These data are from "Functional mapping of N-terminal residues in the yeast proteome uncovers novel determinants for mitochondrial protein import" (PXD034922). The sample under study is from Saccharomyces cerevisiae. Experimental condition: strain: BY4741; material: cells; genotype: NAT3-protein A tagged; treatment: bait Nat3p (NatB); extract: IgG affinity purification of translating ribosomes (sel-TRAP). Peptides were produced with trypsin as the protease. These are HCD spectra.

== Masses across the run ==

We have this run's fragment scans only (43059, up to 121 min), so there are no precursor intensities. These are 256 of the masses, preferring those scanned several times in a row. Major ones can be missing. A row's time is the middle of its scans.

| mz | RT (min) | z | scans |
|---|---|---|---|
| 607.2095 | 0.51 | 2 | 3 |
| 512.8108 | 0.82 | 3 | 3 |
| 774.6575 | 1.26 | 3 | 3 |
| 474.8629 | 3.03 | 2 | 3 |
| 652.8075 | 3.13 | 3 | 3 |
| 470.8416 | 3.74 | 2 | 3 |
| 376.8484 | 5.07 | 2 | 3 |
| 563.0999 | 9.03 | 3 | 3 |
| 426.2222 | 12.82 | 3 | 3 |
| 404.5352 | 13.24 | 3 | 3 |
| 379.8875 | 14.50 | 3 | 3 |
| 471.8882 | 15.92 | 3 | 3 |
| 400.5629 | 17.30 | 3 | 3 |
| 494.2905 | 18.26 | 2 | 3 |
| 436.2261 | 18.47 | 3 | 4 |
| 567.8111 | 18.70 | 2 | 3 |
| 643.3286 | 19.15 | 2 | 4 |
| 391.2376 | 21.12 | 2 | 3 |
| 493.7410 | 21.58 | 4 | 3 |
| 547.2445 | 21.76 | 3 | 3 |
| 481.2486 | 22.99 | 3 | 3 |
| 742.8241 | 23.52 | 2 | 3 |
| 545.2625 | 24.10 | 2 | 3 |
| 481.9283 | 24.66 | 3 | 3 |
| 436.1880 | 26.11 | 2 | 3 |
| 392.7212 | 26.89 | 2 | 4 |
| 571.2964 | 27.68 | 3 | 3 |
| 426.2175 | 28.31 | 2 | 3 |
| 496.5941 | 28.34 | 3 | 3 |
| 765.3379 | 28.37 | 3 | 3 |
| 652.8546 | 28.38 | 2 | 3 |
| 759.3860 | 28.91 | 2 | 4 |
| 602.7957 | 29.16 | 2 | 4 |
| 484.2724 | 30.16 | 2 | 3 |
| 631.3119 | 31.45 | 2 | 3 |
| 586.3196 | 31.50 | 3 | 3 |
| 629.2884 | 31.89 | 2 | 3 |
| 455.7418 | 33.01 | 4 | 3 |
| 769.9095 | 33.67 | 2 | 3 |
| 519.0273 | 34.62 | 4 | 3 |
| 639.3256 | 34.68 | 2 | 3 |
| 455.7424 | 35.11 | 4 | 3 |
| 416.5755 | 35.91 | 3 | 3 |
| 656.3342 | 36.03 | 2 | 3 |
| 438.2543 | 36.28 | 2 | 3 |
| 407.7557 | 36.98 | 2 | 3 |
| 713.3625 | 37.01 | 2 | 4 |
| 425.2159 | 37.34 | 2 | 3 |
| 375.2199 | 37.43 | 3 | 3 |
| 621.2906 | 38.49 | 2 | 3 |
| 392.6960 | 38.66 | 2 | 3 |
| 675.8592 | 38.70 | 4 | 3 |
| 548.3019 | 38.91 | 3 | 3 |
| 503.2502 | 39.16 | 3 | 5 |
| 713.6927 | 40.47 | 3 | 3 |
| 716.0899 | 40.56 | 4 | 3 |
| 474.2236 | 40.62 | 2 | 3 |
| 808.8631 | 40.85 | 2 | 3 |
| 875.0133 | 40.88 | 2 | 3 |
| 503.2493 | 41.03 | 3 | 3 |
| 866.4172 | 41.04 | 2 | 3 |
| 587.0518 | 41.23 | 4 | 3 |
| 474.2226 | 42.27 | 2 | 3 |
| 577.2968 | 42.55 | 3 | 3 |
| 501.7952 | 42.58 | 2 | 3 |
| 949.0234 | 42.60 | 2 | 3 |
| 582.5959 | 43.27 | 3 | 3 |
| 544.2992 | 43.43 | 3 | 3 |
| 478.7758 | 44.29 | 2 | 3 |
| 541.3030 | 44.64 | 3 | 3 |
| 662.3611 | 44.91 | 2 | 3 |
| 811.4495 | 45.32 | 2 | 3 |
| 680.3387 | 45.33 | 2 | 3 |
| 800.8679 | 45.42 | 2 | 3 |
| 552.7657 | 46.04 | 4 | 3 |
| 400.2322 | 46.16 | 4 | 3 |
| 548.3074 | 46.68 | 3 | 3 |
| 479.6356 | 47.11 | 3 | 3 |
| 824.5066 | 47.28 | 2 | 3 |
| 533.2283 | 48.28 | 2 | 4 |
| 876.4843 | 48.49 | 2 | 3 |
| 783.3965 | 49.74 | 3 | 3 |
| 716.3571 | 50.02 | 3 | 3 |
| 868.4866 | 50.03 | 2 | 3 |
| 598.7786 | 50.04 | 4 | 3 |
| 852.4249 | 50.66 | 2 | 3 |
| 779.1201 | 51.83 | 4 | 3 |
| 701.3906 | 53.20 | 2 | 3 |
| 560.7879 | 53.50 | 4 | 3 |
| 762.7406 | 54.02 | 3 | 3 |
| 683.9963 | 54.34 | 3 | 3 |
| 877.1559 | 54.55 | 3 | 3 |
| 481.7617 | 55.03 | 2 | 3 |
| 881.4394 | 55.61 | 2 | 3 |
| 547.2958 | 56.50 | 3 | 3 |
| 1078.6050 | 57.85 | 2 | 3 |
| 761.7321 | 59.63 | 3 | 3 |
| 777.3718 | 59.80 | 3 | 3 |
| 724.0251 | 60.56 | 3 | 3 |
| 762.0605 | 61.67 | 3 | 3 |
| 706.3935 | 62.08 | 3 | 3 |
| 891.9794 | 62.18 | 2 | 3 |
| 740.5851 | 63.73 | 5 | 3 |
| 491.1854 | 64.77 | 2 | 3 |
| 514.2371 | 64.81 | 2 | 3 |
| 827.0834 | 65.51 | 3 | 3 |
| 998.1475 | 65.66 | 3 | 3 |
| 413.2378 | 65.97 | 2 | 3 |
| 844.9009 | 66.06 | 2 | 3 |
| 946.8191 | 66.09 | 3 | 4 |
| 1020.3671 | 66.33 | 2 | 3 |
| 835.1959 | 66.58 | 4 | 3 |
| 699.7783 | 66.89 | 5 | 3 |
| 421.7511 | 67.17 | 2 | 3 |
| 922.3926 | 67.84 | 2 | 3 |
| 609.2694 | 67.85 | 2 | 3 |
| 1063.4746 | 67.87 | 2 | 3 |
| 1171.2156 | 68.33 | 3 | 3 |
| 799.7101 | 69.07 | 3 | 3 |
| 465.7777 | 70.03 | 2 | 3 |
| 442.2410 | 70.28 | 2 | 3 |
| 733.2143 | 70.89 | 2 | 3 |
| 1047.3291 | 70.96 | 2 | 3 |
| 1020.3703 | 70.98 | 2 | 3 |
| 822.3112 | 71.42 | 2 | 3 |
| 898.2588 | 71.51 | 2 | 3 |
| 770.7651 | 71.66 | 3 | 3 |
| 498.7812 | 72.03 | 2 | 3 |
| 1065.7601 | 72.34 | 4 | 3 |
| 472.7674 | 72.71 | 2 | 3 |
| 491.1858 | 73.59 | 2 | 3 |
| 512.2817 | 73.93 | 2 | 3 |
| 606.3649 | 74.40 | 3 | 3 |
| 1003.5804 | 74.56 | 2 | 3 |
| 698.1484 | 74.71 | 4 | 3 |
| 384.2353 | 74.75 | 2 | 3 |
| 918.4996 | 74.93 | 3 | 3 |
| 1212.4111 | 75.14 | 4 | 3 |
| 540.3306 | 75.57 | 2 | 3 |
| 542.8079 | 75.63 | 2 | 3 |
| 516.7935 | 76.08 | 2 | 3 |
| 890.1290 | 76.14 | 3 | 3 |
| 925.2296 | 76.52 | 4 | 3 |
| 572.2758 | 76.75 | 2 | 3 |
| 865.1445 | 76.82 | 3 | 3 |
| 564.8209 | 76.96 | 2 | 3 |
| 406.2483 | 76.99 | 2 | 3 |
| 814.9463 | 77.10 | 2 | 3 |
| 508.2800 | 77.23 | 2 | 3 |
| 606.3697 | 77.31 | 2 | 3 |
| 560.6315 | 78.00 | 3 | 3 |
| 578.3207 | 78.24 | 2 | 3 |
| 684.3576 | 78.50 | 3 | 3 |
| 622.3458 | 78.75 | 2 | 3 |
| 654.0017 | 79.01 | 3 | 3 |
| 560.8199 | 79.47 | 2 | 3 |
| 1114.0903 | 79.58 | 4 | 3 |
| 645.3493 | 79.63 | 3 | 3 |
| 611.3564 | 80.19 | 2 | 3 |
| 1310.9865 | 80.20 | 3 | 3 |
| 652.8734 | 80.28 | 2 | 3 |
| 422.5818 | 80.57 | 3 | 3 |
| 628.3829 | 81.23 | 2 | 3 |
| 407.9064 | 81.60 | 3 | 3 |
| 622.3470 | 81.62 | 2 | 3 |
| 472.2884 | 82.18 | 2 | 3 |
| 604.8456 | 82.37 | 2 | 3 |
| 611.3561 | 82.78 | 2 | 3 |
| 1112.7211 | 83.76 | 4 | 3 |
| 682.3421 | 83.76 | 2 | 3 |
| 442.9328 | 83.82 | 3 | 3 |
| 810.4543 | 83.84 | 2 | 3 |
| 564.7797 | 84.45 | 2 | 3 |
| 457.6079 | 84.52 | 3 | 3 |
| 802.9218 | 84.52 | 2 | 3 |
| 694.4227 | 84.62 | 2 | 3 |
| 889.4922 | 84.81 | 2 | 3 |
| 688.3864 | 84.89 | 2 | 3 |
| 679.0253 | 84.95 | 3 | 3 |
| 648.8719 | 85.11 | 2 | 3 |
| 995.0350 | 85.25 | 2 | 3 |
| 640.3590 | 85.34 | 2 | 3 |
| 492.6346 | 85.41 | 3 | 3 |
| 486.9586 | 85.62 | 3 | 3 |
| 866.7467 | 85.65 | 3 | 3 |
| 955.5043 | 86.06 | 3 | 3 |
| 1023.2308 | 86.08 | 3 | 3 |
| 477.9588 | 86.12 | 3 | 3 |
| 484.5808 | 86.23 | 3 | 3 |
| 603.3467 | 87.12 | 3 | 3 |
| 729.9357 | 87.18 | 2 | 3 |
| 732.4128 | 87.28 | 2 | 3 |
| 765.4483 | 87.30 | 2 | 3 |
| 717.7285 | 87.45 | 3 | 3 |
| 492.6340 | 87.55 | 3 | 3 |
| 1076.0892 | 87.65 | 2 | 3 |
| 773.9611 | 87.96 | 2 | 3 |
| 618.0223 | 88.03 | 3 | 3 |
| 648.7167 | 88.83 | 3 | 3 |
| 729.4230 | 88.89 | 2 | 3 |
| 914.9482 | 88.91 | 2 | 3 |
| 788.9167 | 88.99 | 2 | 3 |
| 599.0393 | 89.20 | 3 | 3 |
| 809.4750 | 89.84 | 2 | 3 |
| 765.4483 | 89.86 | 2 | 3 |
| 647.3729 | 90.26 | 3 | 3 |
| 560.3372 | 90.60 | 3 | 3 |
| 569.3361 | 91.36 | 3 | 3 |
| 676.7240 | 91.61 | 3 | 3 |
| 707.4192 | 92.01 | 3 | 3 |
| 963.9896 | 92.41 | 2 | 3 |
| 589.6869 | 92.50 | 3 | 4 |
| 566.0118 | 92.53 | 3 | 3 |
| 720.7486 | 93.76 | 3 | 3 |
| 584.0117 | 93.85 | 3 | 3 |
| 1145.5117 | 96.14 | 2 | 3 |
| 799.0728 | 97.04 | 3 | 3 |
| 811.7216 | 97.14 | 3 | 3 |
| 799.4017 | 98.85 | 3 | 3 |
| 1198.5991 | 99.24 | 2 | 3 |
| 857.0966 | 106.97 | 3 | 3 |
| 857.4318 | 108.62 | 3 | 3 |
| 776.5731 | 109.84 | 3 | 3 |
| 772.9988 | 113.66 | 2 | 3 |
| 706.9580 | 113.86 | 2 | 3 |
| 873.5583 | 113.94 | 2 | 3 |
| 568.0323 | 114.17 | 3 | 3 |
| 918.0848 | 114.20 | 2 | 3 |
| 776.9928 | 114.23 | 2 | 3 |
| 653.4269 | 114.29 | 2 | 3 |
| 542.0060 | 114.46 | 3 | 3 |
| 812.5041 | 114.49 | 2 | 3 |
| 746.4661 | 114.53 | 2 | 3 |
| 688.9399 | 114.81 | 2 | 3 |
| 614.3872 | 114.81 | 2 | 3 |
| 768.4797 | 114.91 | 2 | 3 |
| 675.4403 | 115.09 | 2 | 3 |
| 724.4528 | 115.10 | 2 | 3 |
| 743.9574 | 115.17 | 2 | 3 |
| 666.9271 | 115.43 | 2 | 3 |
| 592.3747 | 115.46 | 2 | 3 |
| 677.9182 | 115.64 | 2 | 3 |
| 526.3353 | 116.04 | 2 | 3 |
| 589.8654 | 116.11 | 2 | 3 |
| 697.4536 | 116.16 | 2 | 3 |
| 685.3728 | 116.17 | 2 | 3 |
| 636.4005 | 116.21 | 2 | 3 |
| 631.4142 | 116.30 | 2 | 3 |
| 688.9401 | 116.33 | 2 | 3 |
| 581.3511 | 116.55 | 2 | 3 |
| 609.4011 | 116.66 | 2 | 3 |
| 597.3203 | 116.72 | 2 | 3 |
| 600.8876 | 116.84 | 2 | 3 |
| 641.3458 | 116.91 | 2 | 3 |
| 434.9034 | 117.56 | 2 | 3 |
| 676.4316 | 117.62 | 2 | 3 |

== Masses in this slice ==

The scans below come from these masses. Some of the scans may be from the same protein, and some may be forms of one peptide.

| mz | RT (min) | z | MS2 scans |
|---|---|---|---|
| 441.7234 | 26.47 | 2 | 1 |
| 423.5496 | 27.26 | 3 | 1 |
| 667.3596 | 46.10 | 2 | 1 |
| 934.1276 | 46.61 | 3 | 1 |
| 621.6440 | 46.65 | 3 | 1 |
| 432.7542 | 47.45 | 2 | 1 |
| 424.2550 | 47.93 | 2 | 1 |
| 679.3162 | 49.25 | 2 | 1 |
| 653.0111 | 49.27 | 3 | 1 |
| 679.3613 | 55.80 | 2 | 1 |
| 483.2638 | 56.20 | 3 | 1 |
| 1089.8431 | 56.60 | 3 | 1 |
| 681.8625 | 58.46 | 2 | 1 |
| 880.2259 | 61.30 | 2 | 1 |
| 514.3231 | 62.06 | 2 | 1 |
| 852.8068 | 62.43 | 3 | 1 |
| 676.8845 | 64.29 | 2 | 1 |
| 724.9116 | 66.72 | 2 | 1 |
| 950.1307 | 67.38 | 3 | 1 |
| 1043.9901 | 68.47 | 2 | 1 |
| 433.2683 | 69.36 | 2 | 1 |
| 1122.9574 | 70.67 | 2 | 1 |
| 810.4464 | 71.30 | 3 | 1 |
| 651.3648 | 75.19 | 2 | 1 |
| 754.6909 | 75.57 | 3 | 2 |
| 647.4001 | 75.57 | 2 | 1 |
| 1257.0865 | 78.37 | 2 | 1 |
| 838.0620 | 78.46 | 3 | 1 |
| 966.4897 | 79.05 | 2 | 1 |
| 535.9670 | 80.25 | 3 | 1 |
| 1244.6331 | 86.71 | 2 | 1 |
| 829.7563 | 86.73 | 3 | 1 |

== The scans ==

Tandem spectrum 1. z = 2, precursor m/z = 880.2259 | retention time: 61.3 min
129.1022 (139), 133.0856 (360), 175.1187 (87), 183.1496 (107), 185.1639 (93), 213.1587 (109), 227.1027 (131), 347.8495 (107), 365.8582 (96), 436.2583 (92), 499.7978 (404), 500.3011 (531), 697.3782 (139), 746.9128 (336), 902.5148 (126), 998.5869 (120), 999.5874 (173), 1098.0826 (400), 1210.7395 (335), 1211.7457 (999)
What each peak is: none
Best match: unassigned

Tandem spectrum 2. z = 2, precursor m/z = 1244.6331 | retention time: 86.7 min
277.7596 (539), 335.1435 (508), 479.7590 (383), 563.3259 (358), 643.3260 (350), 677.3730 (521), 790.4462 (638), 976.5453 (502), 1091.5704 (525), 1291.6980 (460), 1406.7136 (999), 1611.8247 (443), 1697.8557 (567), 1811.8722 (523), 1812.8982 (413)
What each peak is:
* 563.3259 = y4
* 677.3730 = y5 +N
* 790.4462 = y6 +L
* 976.5453 = y8 +SV
* 1091.5704 = y9 +D
* 1291.6980 = y11 +SL
* 1406.7136 = y12 +D
* 1697.8557 = y15 +SGF
* 1811.8722 = y16 +N
Best match: LLGGSTFNSGFDSLDSVLNLQFR as its M+1 isotope, probability 90%

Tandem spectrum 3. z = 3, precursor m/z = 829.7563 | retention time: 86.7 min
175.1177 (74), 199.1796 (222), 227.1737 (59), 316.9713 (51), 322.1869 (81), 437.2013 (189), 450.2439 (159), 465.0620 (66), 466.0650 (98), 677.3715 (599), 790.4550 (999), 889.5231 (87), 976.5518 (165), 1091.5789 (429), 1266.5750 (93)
What each peak is:
* 175.1177 = y1 +R
* 322.1869 = y2 +F
* 450.2439 = y3 +Q
* 677.3715 = y5 +NL
* 790.4550 = y6 +L
* 889.5231 = y7 +V
* 976.5518 = y8 +S
* 1091.5789 = y9 +D
* 227.1737 = b2 +LL
* 199.1796 = a2
Best match: LLGGSTFNSGFDSLDSVLNLQFR, probability 90%

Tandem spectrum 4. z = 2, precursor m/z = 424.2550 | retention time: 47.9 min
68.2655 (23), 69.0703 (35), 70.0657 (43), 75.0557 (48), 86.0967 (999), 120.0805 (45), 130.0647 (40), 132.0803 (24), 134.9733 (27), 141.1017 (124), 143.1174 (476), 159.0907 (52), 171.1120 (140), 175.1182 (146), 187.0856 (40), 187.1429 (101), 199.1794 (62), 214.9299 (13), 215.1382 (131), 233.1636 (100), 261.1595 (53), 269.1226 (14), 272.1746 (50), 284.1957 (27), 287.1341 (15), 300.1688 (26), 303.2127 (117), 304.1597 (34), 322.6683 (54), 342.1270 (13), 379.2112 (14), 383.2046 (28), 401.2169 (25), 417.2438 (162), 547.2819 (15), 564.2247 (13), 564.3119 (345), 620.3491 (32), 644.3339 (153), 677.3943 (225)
What each peak is:
* 175.1182 = y1 +R
* 304.1597 = y2 +E
* 417.2438 = y3 +I
* 564.3119 = y4 +F
* 677.3943 = y5 +I
* 171.1120 = b2 +GI
* 284.1957 = b3 +I
* 287.1341 = y2-NH3
* 547.2819 = y4-NH3
* 143.1174 = a2
* 233.1636 = int(IF-CO)
* 261.1595 = int(IF)
* 86.0967 = imm. L/I
* 120.0805 = imm. F
Best match: GIIFIER, probability 99%

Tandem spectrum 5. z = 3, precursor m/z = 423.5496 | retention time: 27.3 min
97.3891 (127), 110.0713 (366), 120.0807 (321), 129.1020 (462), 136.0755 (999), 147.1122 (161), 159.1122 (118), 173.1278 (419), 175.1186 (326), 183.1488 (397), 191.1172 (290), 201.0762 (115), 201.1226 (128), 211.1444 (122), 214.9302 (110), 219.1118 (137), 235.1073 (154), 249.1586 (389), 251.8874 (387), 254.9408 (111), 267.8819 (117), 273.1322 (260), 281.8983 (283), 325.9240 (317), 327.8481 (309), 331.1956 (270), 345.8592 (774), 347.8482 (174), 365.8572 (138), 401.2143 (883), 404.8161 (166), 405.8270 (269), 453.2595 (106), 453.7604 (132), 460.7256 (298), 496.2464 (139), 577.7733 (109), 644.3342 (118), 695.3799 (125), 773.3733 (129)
What each peak is:
* 175.1186 = y1 +R
* 401.2143 = y3 +PE
* 644.3342 = y5 +KD
* 773.3733 = y6 +E
* 460.7256 = y7++ +F
* 496.2464 = y8++ +A
* 577.7733 = y9++ +Y
* 249.1586 = a2
* 120.0807 = imm. F
* 136.0755 = imm. Y
Best match: IYAFEKDPER as its M+1 isotope, probability 99%

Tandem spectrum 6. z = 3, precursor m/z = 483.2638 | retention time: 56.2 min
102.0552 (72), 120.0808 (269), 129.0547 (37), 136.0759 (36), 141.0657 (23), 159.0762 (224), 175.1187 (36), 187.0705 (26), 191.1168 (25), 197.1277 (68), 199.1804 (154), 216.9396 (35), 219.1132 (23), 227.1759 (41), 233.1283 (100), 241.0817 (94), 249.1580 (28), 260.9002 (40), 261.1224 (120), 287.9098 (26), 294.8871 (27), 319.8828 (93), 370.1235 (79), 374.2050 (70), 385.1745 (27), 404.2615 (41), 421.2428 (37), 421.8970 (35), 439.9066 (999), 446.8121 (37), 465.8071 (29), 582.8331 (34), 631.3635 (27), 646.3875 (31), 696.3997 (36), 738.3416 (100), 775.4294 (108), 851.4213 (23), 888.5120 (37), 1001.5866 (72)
What each peak is:
* 175.1187 = y1 +R
* 404.2615 = y3 +TK
* 646.3875 = y5 +EI
* 775.4294 = y6 +E
* 888.5120 = y7 +I
* 582.8331 = y9++ +YL
* 631.3635 = y10++ +P
* 421.2428 = y10+++
* 187.0705 = b2 +DA
* 159.0762 = a2
* 102.0552 = imm. E
* 136.0759 = imm. Y
Best match: DAPYLIEEITKR, probability 99%

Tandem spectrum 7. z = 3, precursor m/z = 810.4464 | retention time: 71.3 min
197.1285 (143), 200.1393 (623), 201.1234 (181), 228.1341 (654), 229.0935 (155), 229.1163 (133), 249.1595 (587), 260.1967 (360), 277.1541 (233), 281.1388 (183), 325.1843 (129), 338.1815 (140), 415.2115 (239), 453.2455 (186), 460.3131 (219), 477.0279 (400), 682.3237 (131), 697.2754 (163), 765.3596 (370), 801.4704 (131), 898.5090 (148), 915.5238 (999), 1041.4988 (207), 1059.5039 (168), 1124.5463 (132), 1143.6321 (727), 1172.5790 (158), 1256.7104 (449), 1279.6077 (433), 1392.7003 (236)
What each peak is:
* 260.1967 = y2 +IK
* 460.3131 = y4 +SI
* 801.4704 = y7 +NNL
* 915.5238 = y8 +N
* 1143.6321 = y10 +DI
* 1256.7104 = y11 +L
* 277.1541 = b2 +LY
* 1059.5039 = b9
* 1172.5790 = b10 +I
* 898.5090 = y8-NH3
* 1041.4988 = b9-H2O
* 249.1595 = a2
* 197.1285 = int(PV)
* 200.1393 = int(VQ-CO)
* 201.1234 = int(LS)
* 228.1341 = int(VQ)
* 229.0935 = int(NN)
* 229.1163 = int(LD)
* 325.1843 = int(PVQ)
* 453.2455 = int(PVQQ)
Best match: LYPVQQNDTILDINNNLSIIK as its M+1 isotope, probability 90%

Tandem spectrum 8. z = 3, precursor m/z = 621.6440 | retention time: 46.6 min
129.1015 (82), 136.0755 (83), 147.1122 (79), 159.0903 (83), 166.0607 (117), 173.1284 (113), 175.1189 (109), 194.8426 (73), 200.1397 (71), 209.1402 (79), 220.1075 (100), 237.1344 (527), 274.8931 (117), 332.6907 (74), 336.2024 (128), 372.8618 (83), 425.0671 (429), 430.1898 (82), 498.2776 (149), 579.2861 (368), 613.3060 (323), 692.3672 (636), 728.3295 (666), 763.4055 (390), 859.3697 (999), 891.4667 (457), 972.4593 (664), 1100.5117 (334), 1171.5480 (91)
What each peak is:
* 175.1189 = y1 +R
* 498.2776 = y4 +SHV
* 613.3060 = y5 +D
* 728.3295 = y6 +D
* 859.3697 = y7 +M
* 430.1898 = y7++
* 972.4593 = y8 +L
* 1100.5117 = y9 +Q
* 1171.5480 = y10 +A
* 237.1344 = b2 +VH
* 336.2024 = b3 +V
* 579.2861 = b5 +EN
* 692.3672 = b6 +L
* 763.4055 = b7 +A
* 891.4667 = b8 +Q
* 209.1402 = a2
Best match: VHVENLAQLMDDSHVR, probability 99%

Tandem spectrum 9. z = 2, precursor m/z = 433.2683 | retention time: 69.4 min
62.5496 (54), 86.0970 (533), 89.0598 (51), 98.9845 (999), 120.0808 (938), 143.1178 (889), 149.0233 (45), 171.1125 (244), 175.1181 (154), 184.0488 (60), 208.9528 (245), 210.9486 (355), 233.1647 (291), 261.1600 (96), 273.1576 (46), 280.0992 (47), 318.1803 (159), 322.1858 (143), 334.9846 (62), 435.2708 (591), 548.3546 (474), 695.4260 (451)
What each peak is:
* 175.1181 = y1 +R
* 322.1858 = y2 +F
* 435.2708 = y3 +L
* 548.3546 = y4 +L
* 695.4260 = y5 +F
* 171.1125 = b2 +GL
* 318.1803 = b3 +F
* 143.1178 = a2
* 233.1647 = int(LF-CO)
* 261.1600 = int(LF)
* 86.0970 = imm. L/I
* 120.0808 = imm. F
Best match: GLFLLFR, probability 99%

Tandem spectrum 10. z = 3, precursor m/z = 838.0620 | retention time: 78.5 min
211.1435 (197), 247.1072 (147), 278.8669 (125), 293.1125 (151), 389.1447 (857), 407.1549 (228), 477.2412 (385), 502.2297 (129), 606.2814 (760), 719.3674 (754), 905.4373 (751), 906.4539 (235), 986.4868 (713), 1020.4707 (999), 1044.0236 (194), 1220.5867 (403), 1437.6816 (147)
What each peak is:
* 477.2412 = y4
* 606.2814 = y5 +E
* 719.3674 = y6 +L
* 905.4373 = y7 +W
* 1020.4707 = y8 +D
* 1220.5867 = y10 +SL
* 293.1125 = b2 +EY
* 407.1549 = b3 +N
* 389.1447 = b3-H2O
* 502.2297 = b4-H2O
* 211.1435 = int(LP)
Best match: EYNLPLMSQSESLDWLENSTR, probability 90%

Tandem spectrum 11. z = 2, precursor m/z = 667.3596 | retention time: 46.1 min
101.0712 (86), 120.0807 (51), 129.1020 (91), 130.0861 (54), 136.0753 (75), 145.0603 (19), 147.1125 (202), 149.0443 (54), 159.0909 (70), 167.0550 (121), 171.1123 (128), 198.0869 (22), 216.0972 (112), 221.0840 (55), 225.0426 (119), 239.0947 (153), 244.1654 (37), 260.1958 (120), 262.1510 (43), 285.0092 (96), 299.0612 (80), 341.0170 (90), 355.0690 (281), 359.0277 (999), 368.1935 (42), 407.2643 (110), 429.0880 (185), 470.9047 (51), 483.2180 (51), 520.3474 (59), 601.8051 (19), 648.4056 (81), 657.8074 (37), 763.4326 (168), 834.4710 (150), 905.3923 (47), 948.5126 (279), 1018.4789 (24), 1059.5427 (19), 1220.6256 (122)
What each peak is:
* 147.1125 = y1 +K
* 260.1958 = y2 +L
* 407.2643 = y3 +F
* 520.3474 = y4 +L
* 648.4056 = y5 +Q
* 763.4326 = y6 +D
* 834.4710 = y7 +A
* 948.5126 = y8 +N
* 1220.6256 = y11 +GSQ
* 171.1123 = b2 +IG
* 129.1020 = y1-H2O
* 130.0861 = y1-NH3
* 1059.5427 = y9-NH3
* 601.8051 = y11-H2O++
* 368.1935 = b4-H2O
* 483.2180 = b5-NH3
* 101.0712 = imm. Q
* 120.0807 = imm. F
Best match: IGSQNADQLFLK, probability 99%

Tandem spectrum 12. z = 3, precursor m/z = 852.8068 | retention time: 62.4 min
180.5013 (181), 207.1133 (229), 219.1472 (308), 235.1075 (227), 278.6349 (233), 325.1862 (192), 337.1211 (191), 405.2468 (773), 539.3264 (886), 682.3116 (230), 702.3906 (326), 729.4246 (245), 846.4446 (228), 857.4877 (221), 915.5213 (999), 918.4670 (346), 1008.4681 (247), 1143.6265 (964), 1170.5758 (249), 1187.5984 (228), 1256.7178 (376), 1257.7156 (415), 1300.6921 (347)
What each peak is:
* 915.5213 = y8
* 1143.6265 = y10 +DI
* 1256.7178 = y11 +L
* 405.2468 = b3 +KLY
* 729.4246 = b6 +PVQ
* 857.4877 = b7 +Q
* 1187.5984 = b10 +NDT
* 1300.6921 = b11 +I
* 1170.5758 = b10-NH3
* 325.1862 = int(PVQ)
* 682.3116 = int(PVQQND)
* 1257.7156 = y11 isotope
Best match: KLYPVQQNDTILDINNNLSIIK, probability 90%

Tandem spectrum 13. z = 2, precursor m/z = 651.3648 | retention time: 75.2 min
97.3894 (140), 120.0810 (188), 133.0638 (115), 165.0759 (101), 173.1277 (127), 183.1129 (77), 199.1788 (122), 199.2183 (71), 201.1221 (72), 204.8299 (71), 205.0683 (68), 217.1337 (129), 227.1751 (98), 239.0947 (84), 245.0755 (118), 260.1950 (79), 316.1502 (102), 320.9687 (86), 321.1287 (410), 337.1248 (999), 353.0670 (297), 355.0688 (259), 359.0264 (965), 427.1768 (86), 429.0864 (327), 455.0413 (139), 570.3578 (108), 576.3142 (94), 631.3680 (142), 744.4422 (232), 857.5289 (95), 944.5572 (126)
What each peak is:
* 260.1950 = y2 +LK
* 631.3680 = y5 +LEE
* 744.4422 = y6 +I
* 857.5289 = y7 +I
* 944.5572 = y8 +S
* 245.0755 = b2 +ED
* 427.1768 = b4-H2O
Best match: EDLSIILEELK, probability 90%

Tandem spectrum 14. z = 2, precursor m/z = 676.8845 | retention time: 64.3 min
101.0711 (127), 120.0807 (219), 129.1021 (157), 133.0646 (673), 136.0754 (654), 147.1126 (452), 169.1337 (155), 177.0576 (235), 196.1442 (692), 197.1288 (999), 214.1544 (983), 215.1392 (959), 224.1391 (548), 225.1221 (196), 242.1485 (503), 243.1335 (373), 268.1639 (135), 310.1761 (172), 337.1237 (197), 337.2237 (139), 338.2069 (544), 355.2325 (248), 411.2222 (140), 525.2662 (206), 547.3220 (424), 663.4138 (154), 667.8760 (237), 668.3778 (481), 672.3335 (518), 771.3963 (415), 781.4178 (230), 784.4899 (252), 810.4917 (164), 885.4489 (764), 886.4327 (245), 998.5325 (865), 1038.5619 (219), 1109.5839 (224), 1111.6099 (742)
What each peak is:
* 147.1126 = y1 +K
* 310.1761 = y2 +Y
* 411.2222 = y3 +T
* 525.2662 = y4 +N
* 672.3335 = y5 +F
* 771.3963 = y6 +V
* 885.4489 = y7 +N
* 998.5325 = y8 +L
* 1111.6099 = y9 +L
* 242.1485 = b2 +QL
* 355.2325 = b3 +L
* 129.1021 = y1-H2O
* 224.1391 = b2-H2O
* 225.1221 = b2-NH3
* 337.2237 = b3-H2O
* 338.2069 = b3-NH3
* 663.4138 = b6-H2O
* 810.4917 = b7-H2O
* 101.0711 = a1
* 214.1544 = a2
* 667.8760 = prec-H2O++
* 120.0807 = imm. F
* 136.0754 = imm. Y
Best match: QLLLNVFNTYK, probability 99%

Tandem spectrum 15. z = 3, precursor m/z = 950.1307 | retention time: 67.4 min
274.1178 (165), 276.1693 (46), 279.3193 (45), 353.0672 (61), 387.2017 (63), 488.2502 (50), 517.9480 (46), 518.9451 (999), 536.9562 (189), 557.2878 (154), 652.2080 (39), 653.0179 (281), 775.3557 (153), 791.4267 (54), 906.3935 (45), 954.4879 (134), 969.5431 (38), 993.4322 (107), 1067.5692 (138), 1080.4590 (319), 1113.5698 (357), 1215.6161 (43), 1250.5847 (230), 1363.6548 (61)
What each peak is:
* 775.3557 = y7
* 906.3935 = y8 +M
* 993.4322 = y9 +S
* 1080.4590 = y10 +S
* 1363.6548 = y13 +LGI
* 276.1693 = b2 +FK
Best match: FKPAYSSNIYNSLLGISSMGDEAEVR, probability 90%

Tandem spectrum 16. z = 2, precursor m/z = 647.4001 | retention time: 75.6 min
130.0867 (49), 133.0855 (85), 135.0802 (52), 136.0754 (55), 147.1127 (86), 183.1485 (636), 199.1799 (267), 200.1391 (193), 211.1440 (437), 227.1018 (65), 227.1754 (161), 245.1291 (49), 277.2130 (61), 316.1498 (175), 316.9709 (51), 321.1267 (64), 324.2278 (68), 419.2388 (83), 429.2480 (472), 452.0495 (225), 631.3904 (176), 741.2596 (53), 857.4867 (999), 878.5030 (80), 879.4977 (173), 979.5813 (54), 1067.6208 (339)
What each peak is:
* 419.2388 = y3 +PFR
* 631.3904 = y5 +LV
* 857.4867 = y7 +PE
* 429.2480 = y7++
* 1067.6208 = y9 +PI
* 227.1754 = b2 +LL
* 324.2278 = b3 +P
* 199.1799 = a2
* 183.1485 = int(LP-CO)
* 211.1440 = int(LP)
* 227.1018 = int(PE)
* 245.1291 = int(PF)
Best match: LLPIPELVPFR, probability 99%

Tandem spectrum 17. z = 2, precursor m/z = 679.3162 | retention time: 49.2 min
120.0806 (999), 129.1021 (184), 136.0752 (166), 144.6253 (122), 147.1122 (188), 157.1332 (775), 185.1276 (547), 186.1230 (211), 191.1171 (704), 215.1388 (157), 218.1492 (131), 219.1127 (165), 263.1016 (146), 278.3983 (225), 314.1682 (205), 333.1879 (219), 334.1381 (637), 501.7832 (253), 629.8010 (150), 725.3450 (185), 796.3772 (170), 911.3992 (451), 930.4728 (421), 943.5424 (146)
What each peak is:
* 147.1122 = y1 +K
* 218.1492 = y2 +A
* 725.3450 = y7
* 796.3772 = y8 +A
* 911.3992 = y9 +D
* 219.1127 = b2 +AF
* 334.1381 = b3 +D
* 129.1021 = y1-H2O
* 191.1171 = a2
* 263.1016 = int(FD)
* 120.0806 = imm. F
* 136.0752 = imm. Y
Best match: AFDLDAGDYTAAK, probability 99%

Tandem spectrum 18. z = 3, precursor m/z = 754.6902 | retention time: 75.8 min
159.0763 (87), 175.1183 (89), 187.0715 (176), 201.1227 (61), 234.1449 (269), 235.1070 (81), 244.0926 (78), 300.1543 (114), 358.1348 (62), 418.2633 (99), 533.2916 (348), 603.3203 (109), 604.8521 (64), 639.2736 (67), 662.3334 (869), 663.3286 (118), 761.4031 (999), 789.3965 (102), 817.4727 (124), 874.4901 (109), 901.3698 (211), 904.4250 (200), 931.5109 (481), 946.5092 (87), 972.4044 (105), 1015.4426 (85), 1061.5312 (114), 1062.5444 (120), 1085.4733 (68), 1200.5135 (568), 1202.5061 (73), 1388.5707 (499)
What each peak is:
* 175.1183 = y1 +R
* 603.3203 = y5
* 789.3965 = y6 +W
* 904.4250 = y7 +D
* 244.0926 = b2 +DQ
* 358.1348 = b3 +N
Best match: DQNIEESEADLLDWTNNVR as its M+1 isotope, probability 85%

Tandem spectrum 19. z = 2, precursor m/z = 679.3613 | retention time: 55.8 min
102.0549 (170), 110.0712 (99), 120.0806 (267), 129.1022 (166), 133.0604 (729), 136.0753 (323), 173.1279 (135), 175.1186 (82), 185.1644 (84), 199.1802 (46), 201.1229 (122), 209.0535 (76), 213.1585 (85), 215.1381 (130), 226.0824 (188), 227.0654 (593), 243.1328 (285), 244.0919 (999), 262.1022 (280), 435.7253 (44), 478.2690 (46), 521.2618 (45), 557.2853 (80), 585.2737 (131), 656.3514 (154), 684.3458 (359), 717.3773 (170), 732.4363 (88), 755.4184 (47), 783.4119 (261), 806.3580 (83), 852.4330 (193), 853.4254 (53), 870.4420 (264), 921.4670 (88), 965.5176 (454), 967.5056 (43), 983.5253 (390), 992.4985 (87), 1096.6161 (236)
What each peak is:
* 133.0604 = y1 +N
* 262.1022 = y2 +E
* 585.2737 = b5
* 684.3458 = b6 +V
* 783.4119 = b7 +V
* 870.4420 = b8 +S
* 435.7253 = b8++
* 983.5253 = b9 +L
* 1096.6161 = b10 +I
* 244.0919 = y2-H2O
* 557.2853 = y5-H2O
* 852.4330 = b8-H2O
* 853.4254 = b8-NH3
* 965.5176 = b9-H2O
* 656.3514 = a6
* 755.4184 = a7
* 173.1279 = int(SL-CO)
* 201.1229 = int(SL)
* 215.1381 = int(IE-CO)
* 243.1328 = int(IE)
* 102.0549 = imm. E
* 110.0712 = imm. H
* 136.0753 = imm. Y
Best match: YGLNHVVSLIEN, probability 99%

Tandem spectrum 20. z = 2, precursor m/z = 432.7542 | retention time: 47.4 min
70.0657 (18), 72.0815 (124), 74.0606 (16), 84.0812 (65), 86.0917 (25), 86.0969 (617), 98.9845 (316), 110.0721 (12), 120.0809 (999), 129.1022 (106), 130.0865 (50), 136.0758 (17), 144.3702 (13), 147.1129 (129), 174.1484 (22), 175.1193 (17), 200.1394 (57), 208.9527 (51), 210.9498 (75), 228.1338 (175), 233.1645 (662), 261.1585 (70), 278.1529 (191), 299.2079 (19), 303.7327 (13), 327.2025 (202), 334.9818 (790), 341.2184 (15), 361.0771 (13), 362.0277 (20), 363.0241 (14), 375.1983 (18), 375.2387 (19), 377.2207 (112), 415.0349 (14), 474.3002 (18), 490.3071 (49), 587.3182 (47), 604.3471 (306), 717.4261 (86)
What each peak is:
* 147.1129 = y1 +K
* 278.1529 = y2 +M
* 377.2207 = y3 +V
* 490.3071 = y4 +L
* 604.3471 = y5 +N
* 717.4261 = y6 +I
* 261.1585 = b2 +FI
* 375.1983 = b3 +N
* 129.1022 = y1-H2O
* 130.0865 = y1-NH3
* 587.3182 = y5-NH3
* 233.1645 = a2
* 200.1394 = int(IN-CO)
* 228.1338 = int(IN)
* 327.2025 = int(NLV)
* 341.2184 = int(INL)
* 72.0815 = imm. V
* 84.0812 = imm. K-NH3
* 86.0969 = imm. L/I
* 120.0809 = imm. F
Best match: FINLVMK, probability 99%

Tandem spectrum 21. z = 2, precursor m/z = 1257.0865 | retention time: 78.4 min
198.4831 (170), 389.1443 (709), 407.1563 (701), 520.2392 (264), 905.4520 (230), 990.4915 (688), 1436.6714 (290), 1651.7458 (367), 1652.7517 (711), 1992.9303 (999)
What each peak is:
* 905.4520 = y7
* 1436.6714 = y12
* 1651.7458 = y14 +SQ
* 1992.9303 = y17 +PLM
* 407.1563 = b3 +EYN
* 520.2392 = b4 +L
* 389.1443 = b3-H2O
* 1652.7517 = y14 isotope
Best match: EYNLPLMSQSESLDWLENSTR as its M+1 isotope, probability 90%

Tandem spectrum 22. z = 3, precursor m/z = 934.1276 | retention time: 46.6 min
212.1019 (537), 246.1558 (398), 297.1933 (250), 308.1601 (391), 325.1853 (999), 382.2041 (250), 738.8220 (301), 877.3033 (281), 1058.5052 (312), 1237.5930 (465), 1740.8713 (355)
What each peak is:
* 246.1558 = y2 +AR
* 1740.8713 = y16
* 1237.5930 = y24++
* 212.1019 = b2 +NP
* 325.1853 = b3 +L
* 382.2041 = b4 +G
* 1058.5052 = b11
* 308.1601 = b3-NH3
* 297.1933 = a3
Best match: NPLGATGMSQTPNIAANETVIDKNDAR as its M+2 isotope, probability 55%

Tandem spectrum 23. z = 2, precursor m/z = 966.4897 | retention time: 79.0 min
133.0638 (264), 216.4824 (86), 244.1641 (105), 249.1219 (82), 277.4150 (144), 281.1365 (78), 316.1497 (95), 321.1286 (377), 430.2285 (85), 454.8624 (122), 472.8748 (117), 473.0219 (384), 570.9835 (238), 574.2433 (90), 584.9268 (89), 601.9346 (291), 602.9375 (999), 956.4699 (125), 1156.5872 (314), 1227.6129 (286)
What each peak is:
* 244.1641 = y2 +PK
* 430.2285 = y4 +DA
* 956.4699 = y8
* 1156.5872 = y10 +TV
* 1227.6129 = y11 +A
* 574.2433 = b5-H2O
* 249.1219 = a2
* 316.1497 = int(SLD)
Best match: EFSLDLATVYTYVDAPK, probability 90%

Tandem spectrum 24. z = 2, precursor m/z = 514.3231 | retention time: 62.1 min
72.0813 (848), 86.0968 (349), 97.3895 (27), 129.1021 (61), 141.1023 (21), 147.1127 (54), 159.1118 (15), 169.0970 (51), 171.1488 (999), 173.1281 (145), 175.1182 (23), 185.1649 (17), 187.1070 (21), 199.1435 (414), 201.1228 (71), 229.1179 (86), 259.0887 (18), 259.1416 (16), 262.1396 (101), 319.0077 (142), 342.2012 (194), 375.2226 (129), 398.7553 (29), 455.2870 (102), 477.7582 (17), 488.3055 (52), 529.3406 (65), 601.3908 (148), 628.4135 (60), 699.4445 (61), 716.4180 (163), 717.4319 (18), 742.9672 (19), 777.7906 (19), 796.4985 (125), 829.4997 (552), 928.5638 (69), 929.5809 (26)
What each peak is:
* 147.1127 = y1 +K
* 262.1396 = y2 +D
* 375.2226 = y3 +L
* 488.3055 = y4 +L
* 601.3908 = y5 +L
* 716.4180 = y6 +D
* 829.4997 = y7 +I
* 928.5638 = y8 +V
* 199.1435 = b2 +VV
* 129.1021 = y1-H2O
* 171.1488 = a2
* 201.1228 = int(ID-CO)
* 229.1179 = int(ID)
* 342.2012 = int(IDL)
* 455.2870 = int(IDLL)
* 72.0813 = imm. V
* 86.0968 = imm. L/I
Best match: VVIDLLLDK, probability 99%

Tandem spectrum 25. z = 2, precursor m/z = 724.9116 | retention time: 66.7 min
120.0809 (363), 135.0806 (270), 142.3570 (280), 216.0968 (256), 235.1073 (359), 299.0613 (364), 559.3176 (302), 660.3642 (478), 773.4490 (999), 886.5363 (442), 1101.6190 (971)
What each peak is:
* 559.3176 = y5
* 660.3642 = y6 +T
* 773.4490 = y7 +I
* 886.5363 = y8 +L
* 1101.6190 = y10 +SQ
* 235.1073 = b2 +SF
* 216.0968 = int(SQ)
* 120.0809 = imm. F
Best match: SFISQLITSPVTR, probability 99%

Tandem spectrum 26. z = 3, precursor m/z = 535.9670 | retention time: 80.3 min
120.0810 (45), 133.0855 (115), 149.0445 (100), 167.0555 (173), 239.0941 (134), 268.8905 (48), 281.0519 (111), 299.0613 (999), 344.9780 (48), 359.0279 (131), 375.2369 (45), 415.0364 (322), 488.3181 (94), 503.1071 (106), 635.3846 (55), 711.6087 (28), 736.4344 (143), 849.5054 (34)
What each peak is:
* 375.2369 = y3 +TVR
* 488.3181 = y4 +L
* 635.3846 = y5 +F
* 736.4344 = y6 +T
* 849.5054 = y7 +L
* 120.0810 = imm. F
Best match: LSNDDLVLTFLTVR, probability 90%

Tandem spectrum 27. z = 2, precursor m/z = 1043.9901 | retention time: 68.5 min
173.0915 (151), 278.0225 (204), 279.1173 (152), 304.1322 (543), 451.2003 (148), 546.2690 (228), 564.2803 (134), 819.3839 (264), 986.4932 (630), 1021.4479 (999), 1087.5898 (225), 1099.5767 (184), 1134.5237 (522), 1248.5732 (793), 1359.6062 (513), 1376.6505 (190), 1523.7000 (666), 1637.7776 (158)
What each peak is:
* 819.3839 = y7
* 1021.4479 = y9 +SD
* 1134.5237 = y10 +L
* 1248.5732 = y11 +N
* 1523.7000 = y13 +FQ
* 173.0915 = b2 +TA
* 304.1322 = b3 +M
* 451.2003 = b4 +F
* 564.2803 = b5 +L
* 1359.6062 = y12-NH3
* 546.2690 = b5-H2O
* 279.1173 = int(MF)
Best match: TAMFLFQNLSDNSNDEIK, probability 99%

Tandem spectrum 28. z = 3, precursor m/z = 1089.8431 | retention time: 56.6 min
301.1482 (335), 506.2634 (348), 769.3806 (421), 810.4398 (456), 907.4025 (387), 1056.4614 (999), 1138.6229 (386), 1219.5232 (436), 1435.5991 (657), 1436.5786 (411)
What each peak is:
* 1056.4614 = y10
* 1219.5232 = y11 +Y
* 1435.5991 = y13 +SE
* 1138.6229 = b10
* 769.3806 = b14-H2O++
Best match: NRPLSEISQISNDTYISEYSTDGNNSSFK as its M+1 isotope, probability 60%

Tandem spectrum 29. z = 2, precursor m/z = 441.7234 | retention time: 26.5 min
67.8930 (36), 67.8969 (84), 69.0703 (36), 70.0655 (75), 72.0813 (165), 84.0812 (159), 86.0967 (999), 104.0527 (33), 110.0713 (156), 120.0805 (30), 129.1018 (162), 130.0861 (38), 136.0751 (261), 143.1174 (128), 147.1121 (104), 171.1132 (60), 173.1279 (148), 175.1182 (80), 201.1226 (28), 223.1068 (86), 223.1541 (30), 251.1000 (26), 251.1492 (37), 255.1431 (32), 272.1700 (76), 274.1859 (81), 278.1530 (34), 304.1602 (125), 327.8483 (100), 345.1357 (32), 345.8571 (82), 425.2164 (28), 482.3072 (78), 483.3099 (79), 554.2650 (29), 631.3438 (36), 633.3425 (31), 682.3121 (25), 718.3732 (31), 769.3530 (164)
What each peak is:
* 147.1121 = y1 +K
* 278.1530 = y2 +M
* 425.2164 = y3 +F
* 554.2650 = y4 +E
* 682.3121 = y5 +Q
* 769.3530 = y6 +S
* 201.1226 = b2 +IS
* 129.1018 = y1-H2O
* 130.0861 = y1-NH3
* 173.1279 = a2
* 84.0812 = imm. K-NH3
* 86.0967 = imm. L/I
* 104.0527 = imm. M
* 120.0805 = imm. F
Best match: ISQEFMK, probability 99%

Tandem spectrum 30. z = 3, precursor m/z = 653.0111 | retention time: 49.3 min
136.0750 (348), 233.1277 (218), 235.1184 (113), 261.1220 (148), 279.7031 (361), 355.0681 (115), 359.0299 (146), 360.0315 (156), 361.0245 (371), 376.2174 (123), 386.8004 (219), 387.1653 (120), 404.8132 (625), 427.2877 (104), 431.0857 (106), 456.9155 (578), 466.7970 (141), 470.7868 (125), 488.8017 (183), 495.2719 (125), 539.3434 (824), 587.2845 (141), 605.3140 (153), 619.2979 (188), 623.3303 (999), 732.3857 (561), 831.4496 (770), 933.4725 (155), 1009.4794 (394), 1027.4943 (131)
What each peak is:
* 376.2174 = y3 +TQK
* 619.2979 = y5 +DQ
* 732.3857 = y6 +L
* 831.4496 = y7 +V
* 235.1184 = b2 +HP
* 495.2719 = b4 +FL
* 623.3303 = b5 +Q
* 1027.4943 = b9
* 605.3140 = b5-H2O
* 1009.4794 = b9-H2O
* 233.1277 = int(PY-CO)
* 261.1220 = int(PY)
* 136.0750 = imm. Y
Best match: HPFLQPYGSVVLDQTQK, probability 99%

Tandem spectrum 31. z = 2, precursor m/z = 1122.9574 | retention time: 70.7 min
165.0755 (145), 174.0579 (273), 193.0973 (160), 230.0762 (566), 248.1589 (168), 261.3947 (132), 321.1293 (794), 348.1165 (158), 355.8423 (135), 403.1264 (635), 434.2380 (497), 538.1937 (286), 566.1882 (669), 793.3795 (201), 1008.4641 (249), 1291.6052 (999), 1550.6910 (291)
What each peak is:
* 248.1589 = y2 +TK
* 434.2380 = y3 +W
* 793.3795 = y7
* 1008.4641 = y9 +NT
* 1291.6052 = y11 +PW
* 1550.6910 = y14 +GSD
* 174.0579 = b1 +(ac)-M
* 403.1264 = b3 +DN
* 566.1882 = b4 +Y
* 538.1937 = a4
* 230.0762 = int(DN)
Best match: (ac)-MDNYEGSDPWNTSSNAWTK, probability 99%

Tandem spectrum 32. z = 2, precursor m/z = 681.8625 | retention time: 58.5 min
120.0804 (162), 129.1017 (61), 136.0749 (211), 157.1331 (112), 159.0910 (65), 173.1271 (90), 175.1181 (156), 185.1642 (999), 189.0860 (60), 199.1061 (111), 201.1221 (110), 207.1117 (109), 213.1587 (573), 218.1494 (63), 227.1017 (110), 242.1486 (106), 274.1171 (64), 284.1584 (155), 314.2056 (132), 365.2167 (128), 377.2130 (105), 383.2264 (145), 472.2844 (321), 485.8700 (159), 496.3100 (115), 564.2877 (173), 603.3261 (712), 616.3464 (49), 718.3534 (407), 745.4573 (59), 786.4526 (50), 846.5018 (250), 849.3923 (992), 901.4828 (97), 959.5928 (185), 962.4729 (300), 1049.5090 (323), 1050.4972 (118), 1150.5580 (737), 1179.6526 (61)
What each peak is:
* 175.1181 = y1 +R
* 472.2844 = y4 +PIS
* 603.3261 = y5 +M
* 718.3534 = y6 +D
* 849.3923 = y7 +M
* 962.4729 = y8 +I
* 1049.5090 = y9 +S
* 1150.5580 = y10 +T
* 213.1587 = b2 +LV
* 314.2056 = b3 +T
* 383.2264 = b4-H2O
* 496.3100 = b5-H2O
* 185.1642 = a2
* 173.1271 = int(VT-CO)
* 189.0860 = int(TS)
* 201.1221 = int(VT)
Best match: LVTSIMDMPISR, probability 99%

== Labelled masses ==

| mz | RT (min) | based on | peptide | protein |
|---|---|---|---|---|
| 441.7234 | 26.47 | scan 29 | ISQEFMK | MVP1 |
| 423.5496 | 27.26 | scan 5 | IYAFEKDPER as its M+1 isotope | RCM1 |
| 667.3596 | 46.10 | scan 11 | IGSQNADQLFLK | MVP1 |
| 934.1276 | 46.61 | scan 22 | NPLGATGMSQTPNIAANETVIDKNDAR as its M+2 isotope (uncertain) | MVP1, if the peptide is right |
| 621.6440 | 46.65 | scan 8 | VHVENLAQLMDDSHVR | SRP101 |
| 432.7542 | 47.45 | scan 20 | FINLVMK | MVP1 |
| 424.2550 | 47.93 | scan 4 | GIIFIER | SKI3 |
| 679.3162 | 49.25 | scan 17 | AFDLDAGDYTAAK | SKI3 |
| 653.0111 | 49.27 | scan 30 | HPFLQPYGSVVLDQTQK | YPL150W |
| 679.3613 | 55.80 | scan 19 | YGLNHVVSLIEN | RPL8B |
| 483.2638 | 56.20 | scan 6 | DAPYLIEEITKR | SKI3 |
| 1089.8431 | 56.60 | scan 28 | NRPLSEISQISNDTYISEYSTDGNNSSFK as its M+1 isotope (uncertain) | YPL150W, if the peptide is right |
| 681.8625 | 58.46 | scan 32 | LVTSIMDMPISR | MVP1 |
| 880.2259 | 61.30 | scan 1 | unlabelled | - |
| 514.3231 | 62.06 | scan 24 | VVIDLLLDK | RCM1 |
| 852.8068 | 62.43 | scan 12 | KLYPVQQNDTILDINNNLSIIK | MVP1 |
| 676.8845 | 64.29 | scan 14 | QLLLNVFNTYK | VPS8 |
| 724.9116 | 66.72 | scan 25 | SFISQLITSPVTR | SRP101 |
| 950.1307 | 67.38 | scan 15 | FKPAYSSNIYNSLLGISSMGDEAEVR | RTC1 |
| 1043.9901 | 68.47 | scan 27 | TAMFLFQNLSDNSNDEIK | YPP1 |
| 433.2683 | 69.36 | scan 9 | GLFLLFR | SKI3 |
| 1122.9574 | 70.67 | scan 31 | (ac)-MDNYEGSDPWNTSSNAWTK | MVP1 |
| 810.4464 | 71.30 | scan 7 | LYPVQQNDTILDINNNLSIIK as its M+1 isotope | MVP1 |
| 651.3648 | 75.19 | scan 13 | EDLSIILEELK | SKI3 |
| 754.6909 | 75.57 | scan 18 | DQNIEESEADLLDWTNNVR as its M+1 isotope | MVP1 |
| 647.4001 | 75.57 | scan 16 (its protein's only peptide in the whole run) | LLPIPELVPFR | TEL1 (rests on one peptide) |
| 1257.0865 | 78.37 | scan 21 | EYNLPLMSQSESLDWLENSTR as its M+1 isotope | YPP1 |
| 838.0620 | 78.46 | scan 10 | EYNLPLMSQSESLDWLENSTR | YPP1 |
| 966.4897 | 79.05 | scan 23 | EFSLDLATVYTYVDAPK | SKI3 |
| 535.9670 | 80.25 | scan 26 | LSNDDLVLTFLTVR | MVP1 |
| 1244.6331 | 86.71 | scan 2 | LLGGSTFNSGFDSLDSVLNLQFR as its M+1 isotope | YPP1 |
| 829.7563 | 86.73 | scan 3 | LLGGSTFNSGFDSLDSVLNLQFR | YPP1 |

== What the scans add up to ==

- Scans 2, 3, 10, 21 and 27: 3 peptides of Cargo-transport protein YPP1 (YPP1, P46951). These scans cover residues 28-50, 311-328 and 404-424 of its 817 residues.
- Scans 4, 6, 9, 13, 17 and 23: 6 peptides of Superkiller protein 3 (SKI3, P17883). These scans cover residues 86-92, 472-488, 515-521, 654-666, 1314-1324 and 1338-1349 of its 1432 residues.
- Scans 5 and 24: 2 peptides of 25S rRNA (cytosine(2278)-C(5))-methyltransferase (RCM1, P53972). These scans cover residues 276-285 and 414-422 of its 490 residues.
- Scans 7, 11, 12, 18, 20, 26, 29, 31 and 32: 9 peptides of Sorting nexin MVP1 (MVP1, P40959). These scans cover residues 1-19, 103-121, 200-211, 220-226, 230-243, 266-272, 333-354 and 499-510 of its 511 residues. Scan 22 may belong here too.
- Scans 8 and 25: 2 peptides of Signal recognition particle receptor subunit alpha homolog (SRP101, P32916). These scans cover residues 32-44 and 446-461 of its 621 residues.